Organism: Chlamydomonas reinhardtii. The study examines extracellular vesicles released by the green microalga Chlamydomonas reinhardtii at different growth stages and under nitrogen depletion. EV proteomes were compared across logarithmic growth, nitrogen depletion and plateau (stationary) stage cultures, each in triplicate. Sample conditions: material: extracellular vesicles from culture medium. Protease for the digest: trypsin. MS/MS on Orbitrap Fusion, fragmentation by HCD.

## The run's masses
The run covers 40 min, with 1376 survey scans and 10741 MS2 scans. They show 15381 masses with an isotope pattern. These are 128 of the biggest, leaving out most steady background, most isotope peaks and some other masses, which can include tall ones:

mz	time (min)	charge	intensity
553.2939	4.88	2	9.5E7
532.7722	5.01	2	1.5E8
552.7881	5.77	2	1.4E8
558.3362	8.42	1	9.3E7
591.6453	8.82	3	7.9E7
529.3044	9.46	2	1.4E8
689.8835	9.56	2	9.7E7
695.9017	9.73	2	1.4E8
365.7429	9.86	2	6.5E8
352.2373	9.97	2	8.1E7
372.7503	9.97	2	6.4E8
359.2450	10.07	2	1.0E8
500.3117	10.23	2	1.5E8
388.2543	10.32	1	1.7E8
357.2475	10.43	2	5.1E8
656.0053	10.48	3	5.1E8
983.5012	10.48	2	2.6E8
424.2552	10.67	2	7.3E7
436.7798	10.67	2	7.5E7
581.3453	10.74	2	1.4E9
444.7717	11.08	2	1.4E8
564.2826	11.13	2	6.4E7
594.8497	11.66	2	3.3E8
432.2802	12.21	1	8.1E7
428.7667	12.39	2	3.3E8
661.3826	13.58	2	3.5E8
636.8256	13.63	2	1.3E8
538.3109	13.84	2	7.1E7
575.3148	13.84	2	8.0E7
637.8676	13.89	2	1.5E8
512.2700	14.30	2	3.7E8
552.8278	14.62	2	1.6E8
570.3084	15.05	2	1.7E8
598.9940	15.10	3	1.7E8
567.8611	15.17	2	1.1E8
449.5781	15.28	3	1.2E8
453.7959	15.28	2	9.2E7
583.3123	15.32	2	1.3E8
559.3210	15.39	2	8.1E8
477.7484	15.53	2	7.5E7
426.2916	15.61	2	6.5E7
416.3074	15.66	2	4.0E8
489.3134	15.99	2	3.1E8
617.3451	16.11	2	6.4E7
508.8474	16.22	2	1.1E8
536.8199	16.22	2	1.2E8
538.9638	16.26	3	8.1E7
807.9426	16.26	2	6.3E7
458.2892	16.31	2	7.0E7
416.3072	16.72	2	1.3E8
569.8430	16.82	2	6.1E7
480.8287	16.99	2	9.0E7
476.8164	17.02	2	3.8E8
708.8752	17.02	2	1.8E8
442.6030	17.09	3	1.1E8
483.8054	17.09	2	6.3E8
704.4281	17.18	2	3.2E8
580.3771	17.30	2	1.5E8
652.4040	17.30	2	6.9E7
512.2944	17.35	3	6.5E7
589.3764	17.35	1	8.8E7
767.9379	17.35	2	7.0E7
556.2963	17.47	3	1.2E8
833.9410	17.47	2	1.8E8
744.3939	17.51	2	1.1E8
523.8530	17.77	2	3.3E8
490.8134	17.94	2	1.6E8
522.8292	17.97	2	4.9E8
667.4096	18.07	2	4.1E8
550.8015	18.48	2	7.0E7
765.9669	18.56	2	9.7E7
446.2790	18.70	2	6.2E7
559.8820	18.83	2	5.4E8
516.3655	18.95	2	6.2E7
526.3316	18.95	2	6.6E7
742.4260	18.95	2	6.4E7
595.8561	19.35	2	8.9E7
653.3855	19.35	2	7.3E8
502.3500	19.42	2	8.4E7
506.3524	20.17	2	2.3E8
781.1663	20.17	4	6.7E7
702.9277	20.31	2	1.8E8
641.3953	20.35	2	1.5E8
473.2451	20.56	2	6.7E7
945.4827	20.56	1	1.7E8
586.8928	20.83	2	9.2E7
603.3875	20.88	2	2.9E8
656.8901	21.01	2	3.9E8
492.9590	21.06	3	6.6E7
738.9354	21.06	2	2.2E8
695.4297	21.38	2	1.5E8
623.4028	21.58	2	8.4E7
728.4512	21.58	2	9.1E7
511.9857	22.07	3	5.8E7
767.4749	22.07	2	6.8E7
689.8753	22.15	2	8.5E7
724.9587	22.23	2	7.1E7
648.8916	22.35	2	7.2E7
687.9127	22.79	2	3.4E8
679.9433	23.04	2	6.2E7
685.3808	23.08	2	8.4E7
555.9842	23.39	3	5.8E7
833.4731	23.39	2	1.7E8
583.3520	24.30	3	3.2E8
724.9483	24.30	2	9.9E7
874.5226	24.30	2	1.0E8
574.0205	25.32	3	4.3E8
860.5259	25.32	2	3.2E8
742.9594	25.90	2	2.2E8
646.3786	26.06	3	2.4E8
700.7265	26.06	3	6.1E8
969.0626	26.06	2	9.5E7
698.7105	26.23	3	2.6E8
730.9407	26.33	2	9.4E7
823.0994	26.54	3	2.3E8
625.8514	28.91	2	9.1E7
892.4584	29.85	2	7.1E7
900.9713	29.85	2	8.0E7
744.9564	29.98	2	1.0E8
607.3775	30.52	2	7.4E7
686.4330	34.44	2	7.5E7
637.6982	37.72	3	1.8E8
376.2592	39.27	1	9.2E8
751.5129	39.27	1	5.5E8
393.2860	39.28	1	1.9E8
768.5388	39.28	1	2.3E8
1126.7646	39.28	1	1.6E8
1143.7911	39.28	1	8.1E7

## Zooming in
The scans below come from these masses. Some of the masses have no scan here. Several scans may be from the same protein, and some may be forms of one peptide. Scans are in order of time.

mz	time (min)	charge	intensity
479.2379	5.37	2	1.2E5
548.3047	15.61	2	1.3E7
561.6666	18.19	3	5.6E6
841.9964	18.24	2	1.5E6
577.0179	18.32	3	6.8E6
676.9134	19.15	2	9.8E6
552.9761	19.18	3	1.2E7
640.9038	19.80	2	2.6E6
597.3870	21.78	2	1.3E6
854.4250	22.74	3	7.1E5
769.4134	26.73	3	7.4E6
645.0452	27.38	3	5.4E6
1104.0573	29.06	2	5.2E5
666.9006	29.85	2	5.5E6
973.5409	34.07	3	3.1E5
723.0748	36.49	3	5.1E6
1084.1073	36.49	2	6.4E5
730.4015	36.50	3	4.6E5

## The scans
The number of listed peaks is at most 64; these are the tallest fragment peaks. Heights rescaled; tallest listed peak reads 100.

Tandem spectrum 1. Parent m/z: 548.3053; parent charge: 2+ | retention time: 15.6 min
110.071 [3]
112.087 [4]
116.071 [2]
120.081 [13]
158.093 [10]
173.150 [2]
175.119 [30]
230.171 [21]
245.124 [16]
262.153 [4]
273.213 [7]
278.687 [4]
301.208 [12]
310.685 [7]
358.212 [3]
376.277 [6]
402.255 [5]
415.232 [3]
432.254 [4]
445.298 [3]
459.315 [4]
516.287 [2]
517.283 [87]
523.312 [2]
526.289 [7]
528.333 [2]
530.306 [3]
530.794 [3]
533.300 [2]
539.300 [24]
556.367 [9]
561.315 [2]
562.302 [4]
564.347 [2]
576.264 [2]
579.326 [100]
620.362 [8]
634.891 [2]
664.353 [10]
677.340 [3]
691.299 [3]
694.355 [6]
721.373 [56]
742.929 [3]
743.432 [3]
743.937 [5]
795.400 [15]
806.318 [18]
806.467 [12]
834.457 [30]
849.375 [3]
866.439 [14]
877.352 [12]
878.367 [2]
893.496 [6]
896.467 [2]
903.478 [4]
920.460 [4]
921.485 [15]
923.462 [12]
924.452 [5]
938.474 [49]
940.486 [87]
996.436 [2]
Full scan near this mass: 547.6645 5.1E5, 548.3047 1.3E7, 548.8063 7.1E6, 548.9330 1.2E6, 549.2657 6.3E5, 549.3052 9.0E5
Proposed peptide: (tmt)-ATDFGLSR, 99%
From: Calcium-dependent protein kinase (CHLRE_19g750597v5, A0A2K3CND8)
Fragment matches:
- 112.087: Imm-R-NH3
- 120.081: Imm-F
- 158.093: y1-NH3
- 175.119: y1
- 230.171: tag ion
- 245.124: y2-NH3
- 262.153: y2
- 273.213: a1
- 301.208: b1
- 358.212: y3-NH3
- 402.255: b2
- 415.232: y4-NH3
- 432.254: y4
- 517.283: b3
- 539.300: p-H2O²⁺
- 561.315: y5-H2O
- 562.302: y5-NH3
- 579.326: y5
- 664.353: b4
- 694.355: y6
- 721.373: b5
- 795.400: y7
- 806.467: a6
- 834.457: b6
- 893.496: a7
- 903.478: b7-H2O
- 921.485: b7

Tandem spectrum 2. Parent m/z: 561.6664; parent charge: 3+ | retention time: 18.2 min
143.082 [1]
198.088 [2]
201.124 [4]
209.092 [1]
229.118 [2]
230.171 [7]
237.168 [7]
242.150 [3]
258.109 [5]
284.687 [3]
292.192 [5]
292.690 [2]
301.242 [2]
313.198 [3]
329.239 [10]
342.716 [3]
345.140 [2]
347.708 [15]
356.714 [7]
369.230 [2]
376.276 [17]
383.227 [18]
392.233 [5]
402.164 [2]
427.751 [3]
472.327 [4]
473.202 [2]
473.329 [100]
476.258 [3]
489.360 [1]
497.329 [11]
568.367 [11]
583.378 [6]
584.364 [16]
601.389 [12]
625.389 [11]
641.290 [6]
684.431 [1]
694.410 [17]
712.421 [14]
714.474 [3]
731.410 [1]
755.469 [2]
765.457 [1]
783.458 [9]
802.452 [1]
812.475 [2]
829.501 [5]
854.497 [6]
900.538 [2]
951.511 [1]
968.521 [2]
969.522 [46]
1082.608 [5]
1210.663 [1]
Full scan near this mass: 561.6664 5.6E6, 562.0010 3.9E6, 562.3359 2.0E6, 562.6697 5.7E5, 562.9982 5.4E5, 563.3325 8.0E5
Proposed peptide: (tmt)-VPAAGSAAN(deam)IQPK(tmt), 99%
From: Flagellar associated protein (CHLRE_02g077800v5, A0A2K3E0C1)
Fragment matches:
- 143.082: AA internal
- 201.124: N(deam)I-CO internal
- 229.118: N(deam)I internal
- 230.171: tag ion
- 237.168: y2²⁺
- 242.150: IQ internal
- 258.109: AAN(deam) internal
- 301.242: a1
- 329.239: b1
- 345.140: SAAN(deam) internal
- 376.276: y1
- 473.329: y2
- 497.329: b3
- 568.367: b4
- 583.378: y3-H2O
- 584.364: y3-NH3
- 601.389: y3
- 625.389: b5
- 694.410: b6-H2O
- 712.421: b6
- 714.474: y4
- 783.458: b7
- 812.475: y5-NH3
- 829.501: y5
- 854.497: b8
- 900.538: y6
- 951.511: b9-H2O
- 969.522: b9
- 1082.608: b10
- 1210.663: b11

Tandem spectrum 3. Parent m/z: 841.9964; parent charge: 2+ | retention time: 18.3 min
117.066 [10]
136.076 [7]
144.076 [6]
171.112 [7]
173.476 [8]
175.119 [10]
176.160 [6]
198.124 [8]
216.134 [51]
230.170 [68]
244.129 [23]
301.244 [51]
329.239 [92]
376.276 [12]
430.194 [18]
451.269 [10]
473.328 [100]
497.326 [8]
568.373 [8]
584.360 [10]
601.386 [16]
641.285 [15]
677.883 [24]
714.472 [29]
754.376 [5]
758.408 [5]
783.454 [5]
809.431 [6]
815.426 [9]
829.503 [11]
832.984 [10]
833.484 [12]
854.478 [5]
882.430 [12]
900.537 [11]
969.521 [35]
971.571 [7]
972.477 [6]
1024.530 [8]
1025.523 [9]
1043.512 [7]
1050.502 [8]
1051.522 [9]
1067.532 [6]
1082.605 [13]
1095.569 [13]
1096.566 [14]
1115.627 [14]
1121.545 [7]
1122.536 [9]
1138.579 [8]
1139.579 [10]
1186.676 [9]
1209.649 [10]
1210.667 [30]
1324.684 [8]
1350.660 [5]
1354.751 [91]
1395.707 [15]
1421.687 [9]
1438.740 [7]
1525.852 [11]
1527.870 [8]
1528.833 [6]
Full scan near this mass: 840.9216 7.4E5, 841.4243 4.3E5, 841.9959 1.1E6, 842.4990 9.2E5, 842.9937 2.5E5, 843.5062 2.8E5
Same neutral mass as scan 2, in a different charge state and at about the same time. Recurring here: scan 2's b10, b11, y1, y2, y3, y4, y5 and y6.
Proposed peptide: (tmt)-VPAAGSAAN(deam)IQPK(tmt), 99%
From: Flagellar associated protein (CHLRE_02g077800v5, A0A2K3E0C1)
Fragment matches:
- 230.170: tag ion
- 301.244: a1
- 329.239: b1
- 376.276: y1
- 473.328: y2
- 497.326: b3
- 568.373: b4
- 584.360: y3-NH3
- 601.386: y3
- 677.883: y12²⁺
- 714.472: y4
- 783.454: b7
- 829.503: y5
- 832.984: p-H2O²⁺
- 833.484: p-NH3²⁺
- 900.537: y6
- 969.521: b9
- 971.571: y7
- 1082.605: b10
- 1115.627: y9
- 1186.676: y10
- 1210.667: b11
- 1354.751: y12

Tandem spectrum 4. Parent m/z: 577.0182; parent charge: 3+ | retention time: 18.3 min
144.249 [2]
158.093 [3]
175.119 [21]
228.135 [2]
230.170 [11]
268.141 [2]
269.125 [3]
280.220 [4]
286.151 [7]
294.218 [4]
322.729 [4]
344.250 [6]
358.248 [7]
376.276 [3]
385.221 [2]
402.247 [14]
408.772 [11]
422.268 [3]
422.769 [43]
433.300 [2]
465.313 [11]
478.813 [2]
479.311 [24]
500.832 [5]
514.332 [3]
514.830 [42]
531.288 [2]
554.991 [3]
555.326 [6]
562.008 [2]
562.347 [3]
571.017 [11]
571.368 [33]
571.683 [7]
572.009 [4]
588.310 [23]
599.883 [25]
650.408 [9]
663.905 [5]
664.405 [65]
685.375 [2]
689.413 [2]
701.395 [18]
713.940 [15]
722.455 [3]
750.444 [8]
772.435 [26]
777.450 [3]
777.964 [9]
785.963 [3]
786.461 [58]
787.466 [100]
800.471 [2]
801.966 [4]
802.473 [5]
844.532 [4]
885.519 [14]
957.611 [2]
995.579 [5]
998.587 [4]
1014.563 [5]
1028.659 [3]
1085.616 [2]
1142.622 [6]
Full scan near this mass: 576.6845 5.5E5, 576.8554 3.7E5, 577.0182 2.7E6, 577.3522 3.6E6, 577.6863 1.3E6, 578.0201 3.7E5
Proposed peptide: (tmt)-K(tmt)GAEIALGEVQR, 99%
From: Calcium-dependent protein kinase (CHLRE_19g750597v5, A0A2K3CND8)
Fragment matches:
- 158.093: y1-NH3
- 175.119: y1
- 228.135: VQ internal
- 230.170: tag ion
- 286.151: y2-NH3
- 294.218: b1²⁺
- 322.729: b2²⁺
- 358.248: b3²⁺
- 385.221: y3-NH3
- 402.247: y3
- 422.769: b4²⁺
- 479.311: b5²⁺
- 514.830: b6²⁺
- 531.288: y4
- 571.017: p-H2O³⁺
- 571.368: b7²⁺
- 588.310: y5
- 599.883: b8²⁺
- 664.405: b9²⁺
- 701.395: y6
- 713.940: b10²⁺
- 772.435: y7
- 777.964: b11²⁺
- 844.532: b4
- 885.519: y8
- 957.611: b5
- 1014.563: y9
- 1028.659: b6
- 1142.622: y11

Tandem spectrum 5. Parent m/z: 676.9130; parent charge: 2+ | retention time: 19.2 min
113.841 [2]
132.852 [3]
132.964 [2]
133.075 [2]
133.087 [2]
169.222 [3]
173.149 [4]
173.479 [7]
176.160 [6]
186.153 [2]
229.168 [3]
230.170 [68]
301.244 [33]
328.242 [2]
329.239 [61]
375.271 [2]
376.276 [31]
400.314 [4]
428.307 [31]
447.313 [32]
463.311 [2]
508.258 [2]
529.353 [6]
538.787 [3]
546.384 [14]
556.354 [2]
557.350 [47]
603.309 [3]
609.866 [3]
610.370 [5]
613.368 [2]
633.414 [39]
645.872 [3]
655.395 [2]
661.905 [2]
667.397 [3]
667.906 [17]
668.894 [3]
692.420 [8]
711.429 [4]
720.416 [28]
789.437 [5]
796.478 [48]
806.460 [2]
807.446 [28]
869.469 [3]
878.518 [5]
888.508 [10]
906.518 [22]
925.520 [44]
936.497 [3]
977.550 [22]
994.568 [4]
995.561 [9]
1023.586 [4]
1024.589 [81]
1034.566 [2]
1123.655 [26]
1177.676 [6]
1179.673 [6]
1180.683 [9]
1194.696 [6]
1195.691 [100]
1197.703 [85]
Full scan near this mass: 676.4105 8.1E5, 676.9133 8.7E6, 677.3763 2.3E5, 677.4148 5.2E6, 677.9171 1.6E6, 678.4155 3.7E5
Proposed peptide: (tmt)-VVEYSVAK(tmt), 99%
From: GTP-binding protein YPTC1 (YPTC1, Q39571)
Fragment matches:
- 230.170: tag ion
- 301.244: a1
- 329.239: b1
- 376.276: y1
- 400.314: a2
- 428.307: b2
- 447.313: y2
- 529.353: a3
- 546.384: y3
- 557.350: b3
- 633.414: y4
- 667.906: p-H2O²⁺
- 692.420: a4
- 720.416: b4
- 789.437: b5-H2O
- 796.478: y5
- 807.446: b5
- 878.518: a6
- 888.508: b6-H2O
- 906.518: b6
- 925.520: y6
- 977.550: b7
- 1024.589: y7

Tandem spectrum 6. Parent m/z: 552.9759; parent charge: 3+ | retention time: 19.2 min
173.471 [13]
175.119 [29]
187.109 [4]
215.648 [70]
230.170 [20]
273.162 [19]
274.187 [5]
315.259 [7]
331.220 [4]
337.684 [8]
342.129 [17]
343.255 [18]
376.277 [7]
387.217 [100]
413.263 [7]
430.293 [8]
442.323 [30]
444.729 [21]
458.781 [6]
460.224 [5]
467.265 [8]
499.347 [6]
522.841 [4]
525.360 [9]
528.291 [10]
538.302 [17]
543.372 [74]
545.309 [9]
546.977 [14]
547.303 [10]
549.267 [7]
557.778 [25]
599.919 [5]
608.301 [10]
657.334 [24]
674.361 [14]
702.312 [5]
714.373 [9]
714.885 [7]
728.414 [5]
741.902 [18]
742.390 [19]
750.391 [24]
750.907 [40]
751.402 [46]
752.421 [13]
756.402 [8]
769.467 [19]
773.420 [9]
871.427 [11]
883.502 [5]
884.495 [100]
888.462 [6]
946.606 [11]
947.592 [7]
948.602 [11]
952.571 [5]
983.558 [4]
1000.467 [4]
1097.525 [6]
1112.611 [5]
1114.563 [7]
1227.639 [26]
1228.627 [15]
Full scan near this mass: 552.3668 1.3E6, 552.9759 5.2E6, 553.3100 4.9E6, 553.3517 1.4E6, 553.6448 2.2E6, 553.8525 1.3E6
Proposed peptide: (tmt)-LVTPEDVEDVRR, 99%
From: Calcium-dependent protein kinase (CHLRE_19g750597v5, A0A2K3CND8)
Fragment matches:
- 175.119: y1
- 215.648: y3²⁺
- 230.170: tag ion
- 273.162: y4²⁺
- 315.259: a1
- 331.220: y2
- 337.684: y5²⁺
- 342.129: PED internal
- 343.255: b1
- 387.217: y6²⁺
- 413.263: y3-NH3
- 430.293: y3
- 442.323: b2
- 444.729: y7²⁺
- 525.360: b3-H2O
- 528.291: y4-NH3
- 543.372: b3
- 545.309: y4
- 546.977: p-H2O³⁺
- 547.303: p-NH3³⁺
- 549.267: y9-NH3²⁺
- 557.778: y9²⁺
- 608.301: y10²⁺
- 657.334: y5-NH3
- 674.361: y5
- 741.902: b11²⁺
- 756.402: y6-NH3
- 769.467: b5
- 773.420: y6
- 871.427: y7-NH3
- 884.495: b6
- 888.462: y7
- 983.558: b7
- 1000.467: y8-NH3
- 1097.525: y9-NH3
- 1112.611: b8
- 1114.563: y9
- 1227.639: b9

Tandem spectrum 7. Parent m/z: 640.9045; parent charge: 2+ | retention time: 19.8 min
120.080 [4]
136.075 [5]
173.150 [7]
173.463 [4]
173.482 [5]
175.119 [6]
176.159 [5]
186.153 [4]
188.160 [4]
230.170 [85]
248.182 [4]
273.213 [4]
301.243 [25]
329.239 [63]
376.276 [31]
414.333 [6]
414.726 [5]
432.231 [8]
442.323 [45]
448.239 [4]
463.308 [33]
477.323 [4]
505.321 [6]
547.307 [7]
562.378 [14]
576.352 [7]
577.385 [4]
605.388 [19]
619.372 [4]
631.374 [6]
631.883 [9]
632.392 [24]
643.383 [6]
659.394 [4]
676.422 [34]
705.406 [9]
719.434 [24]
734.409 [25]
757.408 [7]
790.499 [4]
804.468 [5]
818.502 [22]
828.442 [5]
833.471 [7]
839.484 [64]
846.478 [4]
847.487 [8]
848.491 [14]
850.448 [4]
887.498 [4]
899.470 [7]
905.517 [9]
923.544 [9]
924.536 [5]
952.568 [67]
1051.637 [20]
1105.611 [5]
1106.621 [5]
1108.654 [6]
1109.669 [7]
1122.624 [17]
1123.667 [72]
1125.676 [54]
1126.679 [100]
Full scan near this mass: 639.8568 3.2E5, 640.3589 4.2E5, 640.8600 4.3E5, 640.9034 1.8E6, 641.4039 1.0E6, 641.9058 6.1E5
Proposed peptide: (tmt)-VLYNVSK(tmt), 50%; alternatively (tmt)-VIYNVSK(tmt), 50%
From: Flagellar associated protein (CHLRE_02g077800v5, A0A2K3E0C1)
Fragment matches under the best match:
- 136.075: Imm-Y
- 230.170: tag ion
- 301.243: a1
- 329.239: b1
- 376.276: y1
- 414.333: a2
- 442.323: b2
- 463.308: y2
- 562.378: y3
- 605.388: b3
- 632.392: p-NH3²⁺
- 659.394: y4-NH3
- 676.422: y4
- 719.434: b4
- 790.499: a5
- 818.502: b5
- 839.484: y5
- 952.568: y6

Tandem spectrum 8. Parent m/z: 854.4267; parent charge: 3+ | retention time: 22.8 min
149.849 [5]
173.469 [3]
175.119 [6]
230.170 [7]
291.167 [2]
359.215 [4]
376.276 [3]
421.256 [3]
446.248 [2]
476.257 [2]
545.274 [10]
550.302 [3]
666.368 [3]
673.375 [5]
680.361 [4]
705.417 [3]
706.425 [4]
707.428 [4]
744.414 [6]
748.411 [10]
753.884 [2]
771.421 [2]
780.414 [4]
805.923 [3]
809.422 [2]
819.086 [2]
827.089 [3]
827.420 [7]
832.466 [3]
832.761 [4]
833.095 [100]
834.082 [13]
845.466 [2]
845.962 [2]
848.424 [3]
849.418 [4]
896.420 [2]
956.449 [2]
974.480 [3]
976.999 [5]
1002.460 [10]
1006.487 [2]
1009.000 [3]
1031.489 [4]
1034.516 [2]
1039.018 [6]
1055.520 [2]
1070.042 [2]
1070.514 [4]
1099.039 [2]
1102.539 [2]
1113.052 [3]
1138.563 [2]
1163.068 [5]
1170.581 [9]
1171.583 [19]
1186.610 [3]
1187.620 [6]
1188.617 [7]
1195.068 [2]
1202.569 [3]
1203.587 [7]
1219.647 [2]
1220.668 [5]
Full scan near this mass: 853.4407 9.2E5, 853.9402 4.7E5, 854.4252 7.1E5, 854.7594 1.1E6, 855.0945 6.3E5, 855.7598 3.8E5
Proposed peptide: (tmt)-EADVNEDK(tmt)M(ox)VNYEEFVR, 99%
From: EF-hand domain-containing protein (CHLRE_03g178350v5, A0A2K3DXK0)
Fragment matches:
- 175.119: y1
- 230.170: tag ion
- 359.215: b1
- 421.256: y3
- 545.274: b3
- 550.302: y4
- 680.361: b8²⁺
- 748.411: y10-CH4SO²⁺
- 753.884: b9²⁺
- 780.414: y10²⁺
- 833.095: p-CH4SO³⁺
- 848.424: p-H2O³⁺
- 956.449: y7
- 976.999: y14-CH4SO²⁺
- 1002.460: b7
- 1006.487: b13²⁺
- 1009.000: y14²⁺
- 1055.520: y8
- 1138.563: y9-CH4SO
- 1202.569: y9

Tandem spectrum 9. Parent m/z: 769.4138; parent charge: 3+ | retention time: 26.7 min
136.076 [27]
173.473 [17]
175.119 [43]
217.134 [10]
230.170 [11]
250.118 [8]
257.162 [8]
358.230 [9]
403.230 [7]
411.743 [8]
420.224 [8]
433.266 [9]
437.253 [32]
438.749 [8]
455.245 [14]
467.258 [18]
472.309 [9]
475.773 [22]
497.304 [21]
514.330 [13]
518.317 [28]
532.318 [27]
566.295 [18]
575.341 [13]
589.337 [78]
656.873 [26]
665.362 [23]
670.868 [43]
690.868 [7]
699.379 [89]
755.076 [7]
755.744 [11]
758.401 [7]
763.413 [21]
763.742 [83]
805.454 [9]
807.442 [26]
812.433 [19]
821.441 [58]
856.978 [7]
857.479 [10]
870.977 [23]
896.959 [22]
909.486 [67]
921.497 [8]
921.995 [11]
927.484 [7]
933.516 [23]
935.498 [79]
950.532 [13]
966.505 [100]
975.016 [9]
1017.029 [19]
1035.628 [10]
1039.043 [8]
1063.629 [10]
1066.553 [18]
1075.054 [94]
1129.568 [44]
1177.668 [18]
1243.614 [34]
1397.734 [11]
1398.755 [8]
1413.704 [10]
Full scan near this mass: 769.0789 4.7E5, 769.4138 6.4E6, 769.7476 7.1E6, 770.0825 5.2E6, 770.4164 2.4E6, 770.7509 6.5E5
Proposed peptide: (tmt)-QRPPNAGLNYGPFVEYVR, 99%
From: Flagellar associated protein (CHLRE_02g077800v5, A0A2K3E0C1)
Fragment matches:
- 136.076: Imm-Y
- 175.119: y1
- 230.170: tag ion
- 257.162: y2-NH3
- 358.230: b1
- 403.230: b5-NH3²⁺
- 411.743: b5²⁺
- 420.224: y3-NH3
- 437.253: y3
- 438.749: b6-NH3²⁺
- 455.245: y7²⁺
- 467.258: b7-NH3²⁺
- 475.773: b7²⁺
- 497.304: b2-NH3
- 514.330: b2
- 532.318: b8²⁺
- 566.295: y4
- 589.337: b9²⁺
- 665.362: y5
- 670.868: b10²⁺
- 690.868: b11-NH3²⁺
- 699.379: b11²⁺
- 763.413: p-H2O³⁺
- 763.742: p-NH3³⁺
- 805.454: b5-NH3
- 812.433: y6
- 821.441: b13²⁺
- 870.977: b14²⁺
- 896.959: y16²⁺
- 909.486: y7
- 933.516: b7-NH3
- 935.498: b15²⁺
- 950.532: b7
- 966.505: y8
- 975.016: y17²⁺
- 1017.029: b16²⁺
- 1035.628: a8
- 1063.629: b8
- 1066.553: b17²⁺
- 1129.568: y9
- 1177.668: b9
- 1243.614: y10
- 1413.704: y12

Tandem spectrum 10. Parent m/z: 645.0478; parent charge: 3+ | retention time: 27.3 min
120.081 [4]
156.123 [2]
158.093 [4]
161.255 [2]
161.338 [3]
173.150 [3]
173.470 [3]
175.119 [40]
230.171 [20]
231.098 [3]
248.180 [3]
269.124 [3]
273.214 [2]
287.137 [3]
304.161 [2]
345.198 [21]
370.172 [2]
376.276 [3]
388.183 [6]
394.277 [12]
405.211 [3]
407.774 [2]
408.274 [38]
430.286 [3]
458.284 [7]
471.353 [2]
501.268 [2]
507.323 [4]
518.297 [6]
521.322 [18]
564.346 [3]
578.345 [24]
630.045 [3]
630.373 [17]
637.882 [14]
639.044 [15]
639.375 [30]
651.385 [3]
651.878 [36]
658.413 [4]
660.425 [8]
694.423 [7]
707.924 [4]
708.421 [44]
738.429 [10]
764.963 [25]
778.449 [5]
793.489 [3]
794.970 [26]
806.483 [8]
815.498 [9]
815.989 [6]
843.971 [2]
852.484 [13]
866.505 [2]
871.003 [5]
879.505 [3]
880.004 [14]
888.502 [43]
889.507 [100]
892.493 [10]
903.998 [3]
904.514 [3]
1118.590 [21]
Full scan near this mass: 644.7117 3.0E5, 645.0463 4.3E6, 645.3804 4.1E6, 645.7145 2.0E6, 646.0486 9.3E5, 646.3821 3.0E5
Proposed peptide: (tmt)-DLK(tmt)PENFLLTER, 90%
From: Calcium-dependent protein kinase (CHLRE_19g750597v5, A0A2K3CND8)
Fragment matches:
- 120.081: Imm-F
- 158.093: y1-NH3
- 175.119: y1
- 230.171: tag ion
- 231.098: TE internal
- 287.137: y2-NH3
- 304.161: y2
- 345.198: b1
- 388.183: y3-NH3
- 405.211: y3
- 408.274: b3²⁺
- 430.286: a2
- 458.284: b2
- 471.353: LK(tmt) internal
- 501.268: y4-NH3
- 518.297: y4
- 521.322: b5²⁺
- 578.345: b6²⁺
- 639.044: p-H2O³⁺
- 639.375: p-NH3³⁺
- 651.878: b7²⁺
- 708.421: b8²⁺
- 738.429: y10²⁺
- 764.963: b9²⁺
- 778.449: y6
- 794.970: y11²⁺
- 806.483: b10-H2O²⁺
- 871.003: b11-H2O²⁺
- 880.004: b11²⁺
- 892.493: y7
- 1118.590: y9

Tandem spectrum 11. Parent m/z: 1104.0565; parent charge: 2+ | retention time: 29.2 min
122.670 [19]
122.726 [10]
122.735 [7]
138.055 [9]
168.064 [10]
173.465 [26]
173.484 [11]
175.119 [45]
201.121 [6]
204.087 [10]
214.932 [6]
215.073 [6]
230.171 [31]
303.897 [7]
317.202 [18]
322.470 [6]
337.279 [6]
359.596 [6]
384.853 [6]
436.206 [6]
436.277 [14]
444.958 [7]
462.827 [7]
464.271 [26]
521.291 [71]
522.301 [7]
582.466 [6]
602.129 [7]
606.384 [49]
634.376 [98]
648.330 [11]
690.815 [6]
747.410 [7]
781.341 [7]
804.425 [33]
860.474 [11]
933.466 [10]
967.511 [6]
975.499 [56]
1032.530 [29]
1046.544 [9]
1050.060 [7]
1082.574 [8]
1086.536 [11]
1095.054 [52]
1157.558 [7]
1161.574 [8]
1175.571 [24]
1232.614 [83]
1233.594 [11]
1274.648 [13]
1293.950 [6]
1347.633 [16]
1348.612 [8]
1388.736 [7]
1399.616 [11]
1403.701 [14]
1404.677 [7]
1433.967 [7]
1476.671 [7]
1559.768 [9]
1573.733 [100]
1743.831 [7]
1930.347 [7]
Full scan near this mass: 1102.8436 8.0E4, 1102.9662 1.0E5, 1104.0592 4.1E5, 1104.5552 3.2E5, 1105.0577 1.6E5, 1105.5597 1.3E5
Proposed peptide: (tmt)-SFGLPEDAEVEGVSASLDR, 99%
From: SHSP domain-containing protein (CHLRE_14g617400v5, A0A2K3CXP8)
Fragment matches:
- 175.119: y1
- 201.121: SL internal
- 230.171: tag ion
- 317.202: b1
- 436.277: a2
- 464.271: b2
- 521.291: b3
- 606.384: a4
- 634.376: b4
- 648.330: y6
- 747.410: y7
- 804.425: y8
- 860.474: b6
- 933.466: y9
- 975.499: b7
- 1032.530: y10
- 1046.544: b8
- 1095.054: p-H2O²⁺
- 1157.558: b9-H2O
- 1161.574: y11
- 1175.571: b9
- 1232.614: y12
- 1274.648: b10
- 1347.633: y13
- 1403.701: b11
- 1476.671: y14
- 1559.768: b13
- 1573.733: y15
- 1743.831: y17

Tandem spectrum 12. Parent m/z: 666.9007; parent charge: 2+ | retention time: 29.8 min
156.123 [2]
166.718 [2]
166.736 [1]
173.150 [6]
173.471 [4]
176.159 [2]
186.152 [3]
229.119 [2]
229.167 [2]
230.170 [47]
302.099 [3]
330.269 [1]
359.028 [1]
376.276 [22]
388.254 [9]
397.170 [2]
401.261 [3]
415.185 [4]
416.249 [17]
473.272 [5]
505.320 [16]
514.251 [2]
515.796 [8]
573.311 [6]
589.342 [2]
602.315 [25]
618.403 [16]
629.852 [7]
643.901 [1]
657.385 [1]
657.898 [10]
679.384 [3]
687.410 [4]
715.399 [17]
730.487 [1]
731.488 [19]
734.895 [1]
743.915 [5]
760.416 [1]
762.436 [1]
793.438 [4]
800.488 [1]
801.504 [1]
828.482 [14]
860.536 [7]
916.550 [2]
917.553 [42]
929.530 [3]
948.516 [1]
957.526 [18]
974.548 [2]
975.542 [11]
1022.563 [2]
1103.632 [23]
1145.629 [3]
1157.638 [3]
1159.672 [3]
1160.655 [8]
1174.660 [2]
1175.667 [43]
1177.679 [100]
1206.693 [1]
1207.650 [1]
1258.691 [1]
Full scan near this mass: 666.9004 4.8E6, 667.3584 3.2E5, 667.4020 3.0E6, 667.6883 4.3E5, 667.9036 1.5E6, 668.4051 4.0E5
Proposed peptide: (tmt)-WGELLEK(tmt), 99%
From: Flagellar associated protein (CHLRE_02g077800v5, A0A2K3E0C1)
Fragment matches:
- 230.170: tag ion
- 376.276: y1
- 388.254: a1
- 416.249: b1
- 473.272: b2
- 505.320: y2
- 602.315: b3
- 618.403: y3
- 657.898: p-H2O²⁺
- 715.399: b4
- 731.488: y4
- 800.488: a5
- 828.482: b5
- 860.536: y5
- 917.553: y6
- 929.530: a6
- 957.526: b6

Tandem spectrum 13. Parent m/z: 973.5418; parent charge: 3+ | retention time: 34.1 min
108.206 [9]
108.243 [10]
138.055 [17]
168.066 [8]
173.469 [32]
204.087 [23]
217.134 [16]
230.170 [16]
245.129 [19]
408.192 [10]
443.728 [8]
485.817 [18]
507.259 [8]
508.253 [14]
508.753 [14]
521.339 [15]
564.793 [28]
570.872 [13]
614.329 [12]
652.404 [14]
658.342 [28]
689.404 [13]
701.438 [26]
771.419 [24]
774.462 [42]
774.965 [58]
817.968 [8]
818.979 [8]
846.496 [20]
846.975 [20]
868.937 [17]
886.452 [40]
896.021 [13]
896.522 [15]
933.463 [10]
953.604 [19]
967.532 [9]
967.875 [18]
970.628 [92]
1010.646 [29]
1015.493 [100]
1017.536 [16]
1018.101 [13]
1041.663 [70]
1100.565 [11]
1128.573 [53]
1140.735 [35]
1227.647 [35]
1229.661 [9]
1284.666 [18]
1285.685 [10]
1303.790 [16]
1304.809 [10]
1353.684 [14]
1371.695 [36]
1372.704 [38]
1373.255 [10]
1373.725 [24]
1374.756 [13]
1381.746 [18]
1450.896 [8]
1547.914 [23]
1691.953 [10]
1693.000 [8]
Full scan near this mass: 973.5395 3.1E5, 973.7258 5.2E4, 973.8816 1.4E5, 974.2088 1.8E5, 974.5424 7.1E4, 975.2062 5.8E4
Proposed peptide: (tmt)-EGNQLDEIVGSPFYVAPEVLK(tmt)R, 99%
From: Calcium-dependent protein kinase (CHLRE_19g750597v5, A0A2K3CND8)
Fragment matches:
- 217.134: PF-CO internal
- 230.170: tag ion
- 245.129: PF internal
- 408.192: PFY internal
- 485.817: y6²⁺
- 507.259: PFYV internal
- 521.339: y7²⁺
- 570.872: y8²⁺
- 652.404: y9²⁺
- 658.342: b4
- 771.419: b5
- 774.462: y11²⁺
- 774.965: y11²⁺ 13C
- 817.968: y12²⁺
- 846.496: y13²⁺
- 886.452: b6
- 896.021: y14²⁺
- 896.522: y14²⁺ 13C
- 953.604: y6-NH3
- 967.532: p-H2O³⁺
- 967.875: p-NH3³⁺
- 970.628: y6
- 1015.493: b7
- 1041.663: y7
- 1128.573: b8
- 1140.735: y8
- 1227.647: b9
- 1284.666: b10
- 1303.790: y9
- 1353.684: b11-H2O
- 1371.695: b11
- 1372.704: b11 13C
- 1547.914: y11
- 1691.953: y13

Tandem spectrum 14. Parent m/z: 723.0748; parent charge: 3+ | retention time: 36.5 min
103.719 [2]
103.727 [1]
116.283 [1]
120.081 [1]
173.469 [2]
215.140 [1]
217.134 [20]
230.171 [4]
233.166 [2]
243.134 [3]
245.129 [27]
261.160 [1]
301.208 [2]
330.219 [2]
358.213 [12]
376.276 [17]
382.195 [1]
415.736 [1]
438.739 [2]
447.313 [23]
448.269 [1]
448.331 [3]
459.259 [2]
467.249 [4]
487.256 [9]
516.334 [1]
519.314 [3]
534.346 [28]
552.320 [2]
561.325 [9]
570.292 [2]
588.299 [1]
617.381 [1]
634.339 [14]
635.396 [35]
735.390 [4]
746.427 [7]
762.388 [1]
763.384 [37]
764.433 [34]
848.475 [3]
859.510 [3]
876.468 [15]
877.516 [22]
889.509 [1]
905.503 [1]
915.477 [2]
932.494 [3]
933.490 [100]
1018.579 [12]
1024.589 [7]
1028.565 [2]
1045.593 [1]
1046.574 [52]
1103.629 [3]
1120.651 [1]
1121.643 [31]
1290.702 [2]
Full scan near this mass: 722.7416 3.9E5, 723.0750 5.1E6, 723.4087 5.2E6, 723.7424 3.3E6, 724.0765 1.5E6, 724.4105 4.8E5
Proposed peptide: (tmt)-AFADEIGIPFLETSAK(tmt), 99%
From: GTP-binding protein YPTC1 (YPTC1, Q39571)
Fragment matches:
- 120.081: Imm-F
- 215.140: EI-CO internal
- 217.134: PF-CO internal
- 230.171: tag ion
- 233.166: FL-CO internal
- 243.134: EI internal
- 245.129: PF internal
- 261.160: FL internal
- 301.208: b1
- 358.213: IPF internal
- 376.276: y1
- 447.313: y2
- 487.256: PFLE internal
- 516.334: y3-H2O
- 519.314: b3
- 534.346: y3
- 552.320: y8-H2O²⁺
- 561.325: y8²⁺
- 617.381: y4-H2O
- 634.339: b4
- 635.396: y4
- 735.390: a5
- 746.427: y5-H2O
- 763.384: b5
- 764.433: y5
- 848.475: a6
- 859.510: y6-H2O
- 876.468: b6
- 877.516: y6
- 915.477: b7-H2O
- 933.490: b7
- 1018.579: a8
- 1024.589: y7
- 1028.565: b8-H2O
- 1046.574: b8
- 1103.629: y8-H2O
- 1121.643: y8
- 1290.702: b10

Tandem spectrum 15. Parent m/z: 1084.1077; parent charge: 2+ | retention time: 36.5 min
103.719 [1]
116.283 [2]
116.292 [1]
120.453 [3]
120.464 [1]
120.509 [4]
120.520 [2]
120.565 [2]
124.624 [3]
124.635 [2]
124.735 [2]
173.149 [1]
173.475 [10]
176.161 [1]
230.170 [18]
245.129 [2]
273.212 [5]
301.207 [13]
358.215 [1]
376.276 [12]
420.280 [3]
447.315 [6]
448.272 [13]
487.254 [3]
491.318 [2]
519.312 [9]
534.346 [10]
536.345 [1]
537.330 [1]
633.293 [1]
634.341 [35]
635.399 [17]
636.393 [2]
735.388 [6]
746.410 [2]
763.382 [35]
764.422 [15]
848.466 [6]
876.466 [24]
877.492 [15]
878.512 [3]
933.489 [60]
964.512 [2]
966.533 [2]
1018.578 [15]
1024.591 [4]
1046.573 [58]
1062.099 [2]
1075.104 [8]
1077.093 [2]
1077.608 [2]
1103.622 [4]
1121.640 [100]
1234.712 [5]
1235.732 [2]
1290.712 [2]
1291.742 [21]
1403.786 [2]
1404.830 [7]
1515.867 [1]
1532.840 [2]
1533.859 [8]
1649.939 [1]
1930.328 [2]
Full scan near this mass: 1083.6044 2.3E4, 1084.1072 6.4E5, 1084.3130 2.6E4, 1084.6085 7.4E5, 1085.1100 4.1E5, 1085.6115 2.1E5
Same neutral mass as scan 14, in a different charge state and at about the same time. Shared peaks include scan 14's b8, b10, y1, y2, y3, y4, y7 and y8.
Proposed peptide: (tmt)-AFADEIGIPFLETSAK(tmt), 99%
From: GTP-binding protein YPTC1 (YPTC1, Q39571)
Fragment matches:
- 230.170: tag ion
- 245.129: PF internal
- 273.212: a1
- 301.207: b1
- 358.215: IPF internal
- 376.276: y1
- 420.280: a2
- 447.315: y2
- 448.272: b2
- 487.254: PFLE internal
- 491.318: a3
- 519.312: b3
- 534.346: y3
- 634.341: b4
- 635.399: y4
- 735.388: a5
- 763.382: b5
- 848.466: a6
- 876.466: b6
- 933.489: b7
- 1018.578: a8
- 1024.591: y7
- 1046.573: b8
- 1075.104: p-H2O²⁺
- 1103.622: y8-H2O
- 1121.640: y8
- 1234.712: y9
- 1290.712: b10
- 1291.742: y10
- 1403.786: b11
- 1404.830: y11
- 1515.867: y12-H2O
- 1532.840: b12
- 1533.859: y12

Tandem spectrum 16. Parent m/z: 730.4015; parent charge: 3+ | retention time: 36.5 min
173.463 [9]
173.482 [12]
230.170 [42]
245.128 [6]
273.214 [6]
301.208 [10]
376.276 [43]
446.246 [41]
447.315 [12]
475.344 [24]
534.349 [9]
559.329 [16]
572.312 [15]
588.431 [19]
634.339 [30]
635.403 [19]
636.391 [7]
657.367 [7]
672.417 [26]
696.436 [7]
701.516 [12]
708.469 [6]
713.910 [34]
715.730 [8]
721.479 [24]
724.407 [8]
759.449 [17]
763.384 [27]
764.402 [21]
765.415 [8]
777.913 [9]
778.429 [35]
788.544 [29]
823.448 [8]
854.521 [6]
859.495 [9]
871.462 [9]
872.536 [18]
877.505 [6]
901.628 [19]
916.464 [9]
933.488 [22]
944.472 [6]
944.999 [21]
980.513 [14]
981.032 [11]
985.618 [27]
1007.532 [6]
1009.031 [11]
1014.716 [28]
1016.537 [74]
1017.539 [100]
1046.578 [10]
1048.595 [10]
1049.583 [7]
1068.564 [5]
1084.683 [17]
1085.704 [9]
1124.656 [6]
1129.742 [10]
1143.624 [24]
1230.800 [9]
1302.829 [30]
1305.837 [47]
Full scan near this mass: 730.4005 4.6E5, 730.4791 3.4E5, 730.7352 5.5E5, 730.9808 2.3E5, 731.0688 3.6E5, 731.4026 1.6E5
Relative to scan 14, the neutral mass is about 21.98 Da heavier. Recurring here: scan 14's b1, b4, b5, b7, b8, y1, y2 and y3. Moved by the same mass, divided by the ion's charge: that scan's y8²⁺ to 572.312.
Proposed peptide: (tmt)-AFADEIGIPFLETSAK(tmt), carrying a sodium ion in place of a proton (+21.982 Da) at an undetermined site, 90%
From: GTP-binding protein YPTC1 (YPTC1, Q39571)
Fragment matches:
- 230.170: tag ion
- 273.214: a1
- 301.208: b1
- 376.276: y1
- 447.315: y2
- 534.349: y3
- 572.312: y8²⁺
- 634.339: b4
- 657.367: y10²⁺
- 713.910: y11²⁺
- 763.384: b5
- 778.429: y12²⁺
- 871.462: y14²⁺
- 933.488: b7
- 944.999: y15²⁺
- 1046.578: b8
- 1143.624: b9

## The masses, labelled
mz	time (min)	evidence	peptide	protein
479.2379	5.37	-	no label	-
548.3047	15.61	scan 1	(tmt)-ATDFGLSR	Calcium-dependent protein kinase (A0A2K3CND8)
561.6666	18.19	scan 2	(tmt)-VPAAGSAAN(deam)IQPK(tmt)	Flagellar associated protein (A0A2K3E0C1)
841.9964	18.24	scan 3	(tmt)-VPAAGSAAN(deam)IQPK(tmt)	Flagellar associated protein (A0A2K3E0C1)
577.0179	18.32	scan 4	(tmt)-K(tmt)GAEIALGEVQR	Calcium-dependent protein kinase (A0A2K3CND8)
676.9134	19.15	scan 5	(tmt)-VVEYSVAK(tmt)	YPTC1
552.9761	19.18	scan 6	(tmt)-LVTPEDVEDVRR	Calcium-dependent protein kinase (A0A2K3CND8)
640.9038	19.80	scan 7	(tmt)-VLYNVSK(tmt) (I or L uncertain)	Flagellar associated protein (A0A2K3E0C1)
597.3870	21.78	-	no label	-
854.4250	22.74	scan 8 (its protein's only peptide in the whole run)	(tmt)-EADVNEDK(tmt)M(ox)VNYEEFVR	EF-hand domain-containing protein (A0A2K3DXK0) (rests on one peptide)
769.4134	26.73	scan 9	(tmt)-QRPPNAGLNYGPFVEYVR	Flagellar associated protein (A0A2K3E0C1)
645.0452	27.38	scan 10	(tmt)-DLK(tmt)PENFLLTER	Calcium-dependent protein kinase (A0A2K3CND8)
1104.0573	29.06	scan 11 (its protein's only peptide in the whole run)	(tmt)-SFGLPEDAEVEGVSASLDR	SHSP domain-containing protein (A0A2K3CXP8) (rests on one peptide)
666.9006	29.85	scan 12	(tmt)-WGELLEK(tmt)	Flagellar associated protein (A0A2K3E0C1)
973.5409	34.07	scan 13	(tmt)-EGNQLDEIVGSPFYVAPEVLK(tmt)R	Calcium-dependent protein kinase (A0A2K3CND8)
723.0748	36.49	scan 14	(tmt)-AFADEIGIPFLETSAK(tmt)	YPTC1
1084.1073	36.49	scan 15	(tmt)-AFADEIGIPFLETSAK(tmt)	YPTC1
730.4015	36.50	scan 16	(tmt)-AFADEIGIPFLETSAK(tmt) + a sodium ion in place of a proton (+21.982 Da) (site open)	YPTC1

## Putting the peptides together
- Scans 1, 4, 6, 10 and 13: 5 peptides of Calcium-dependent protein kinase (CHLRE_19g750597v5, A0A2K3CND8). These scans cover residues 70-81, 158-169, 177-184, 188-209 and 367-378 of its 541 residues.
- Scans 2, 3, 7, 9 and 12: 4 peptides of Flagellar associated protein (CHLRE_02g077800v5, A0A2K3E0C1). These scans cover residues 234-240, 717-723, 747-759 and 774-791 of its 813 residues.
- Scans 5, 14, 15 and 16: 2 peptides of GTP-binding protein YPTC1 (YPTC1, Q39571). These scans cover residues 130-153 of its 203 residues.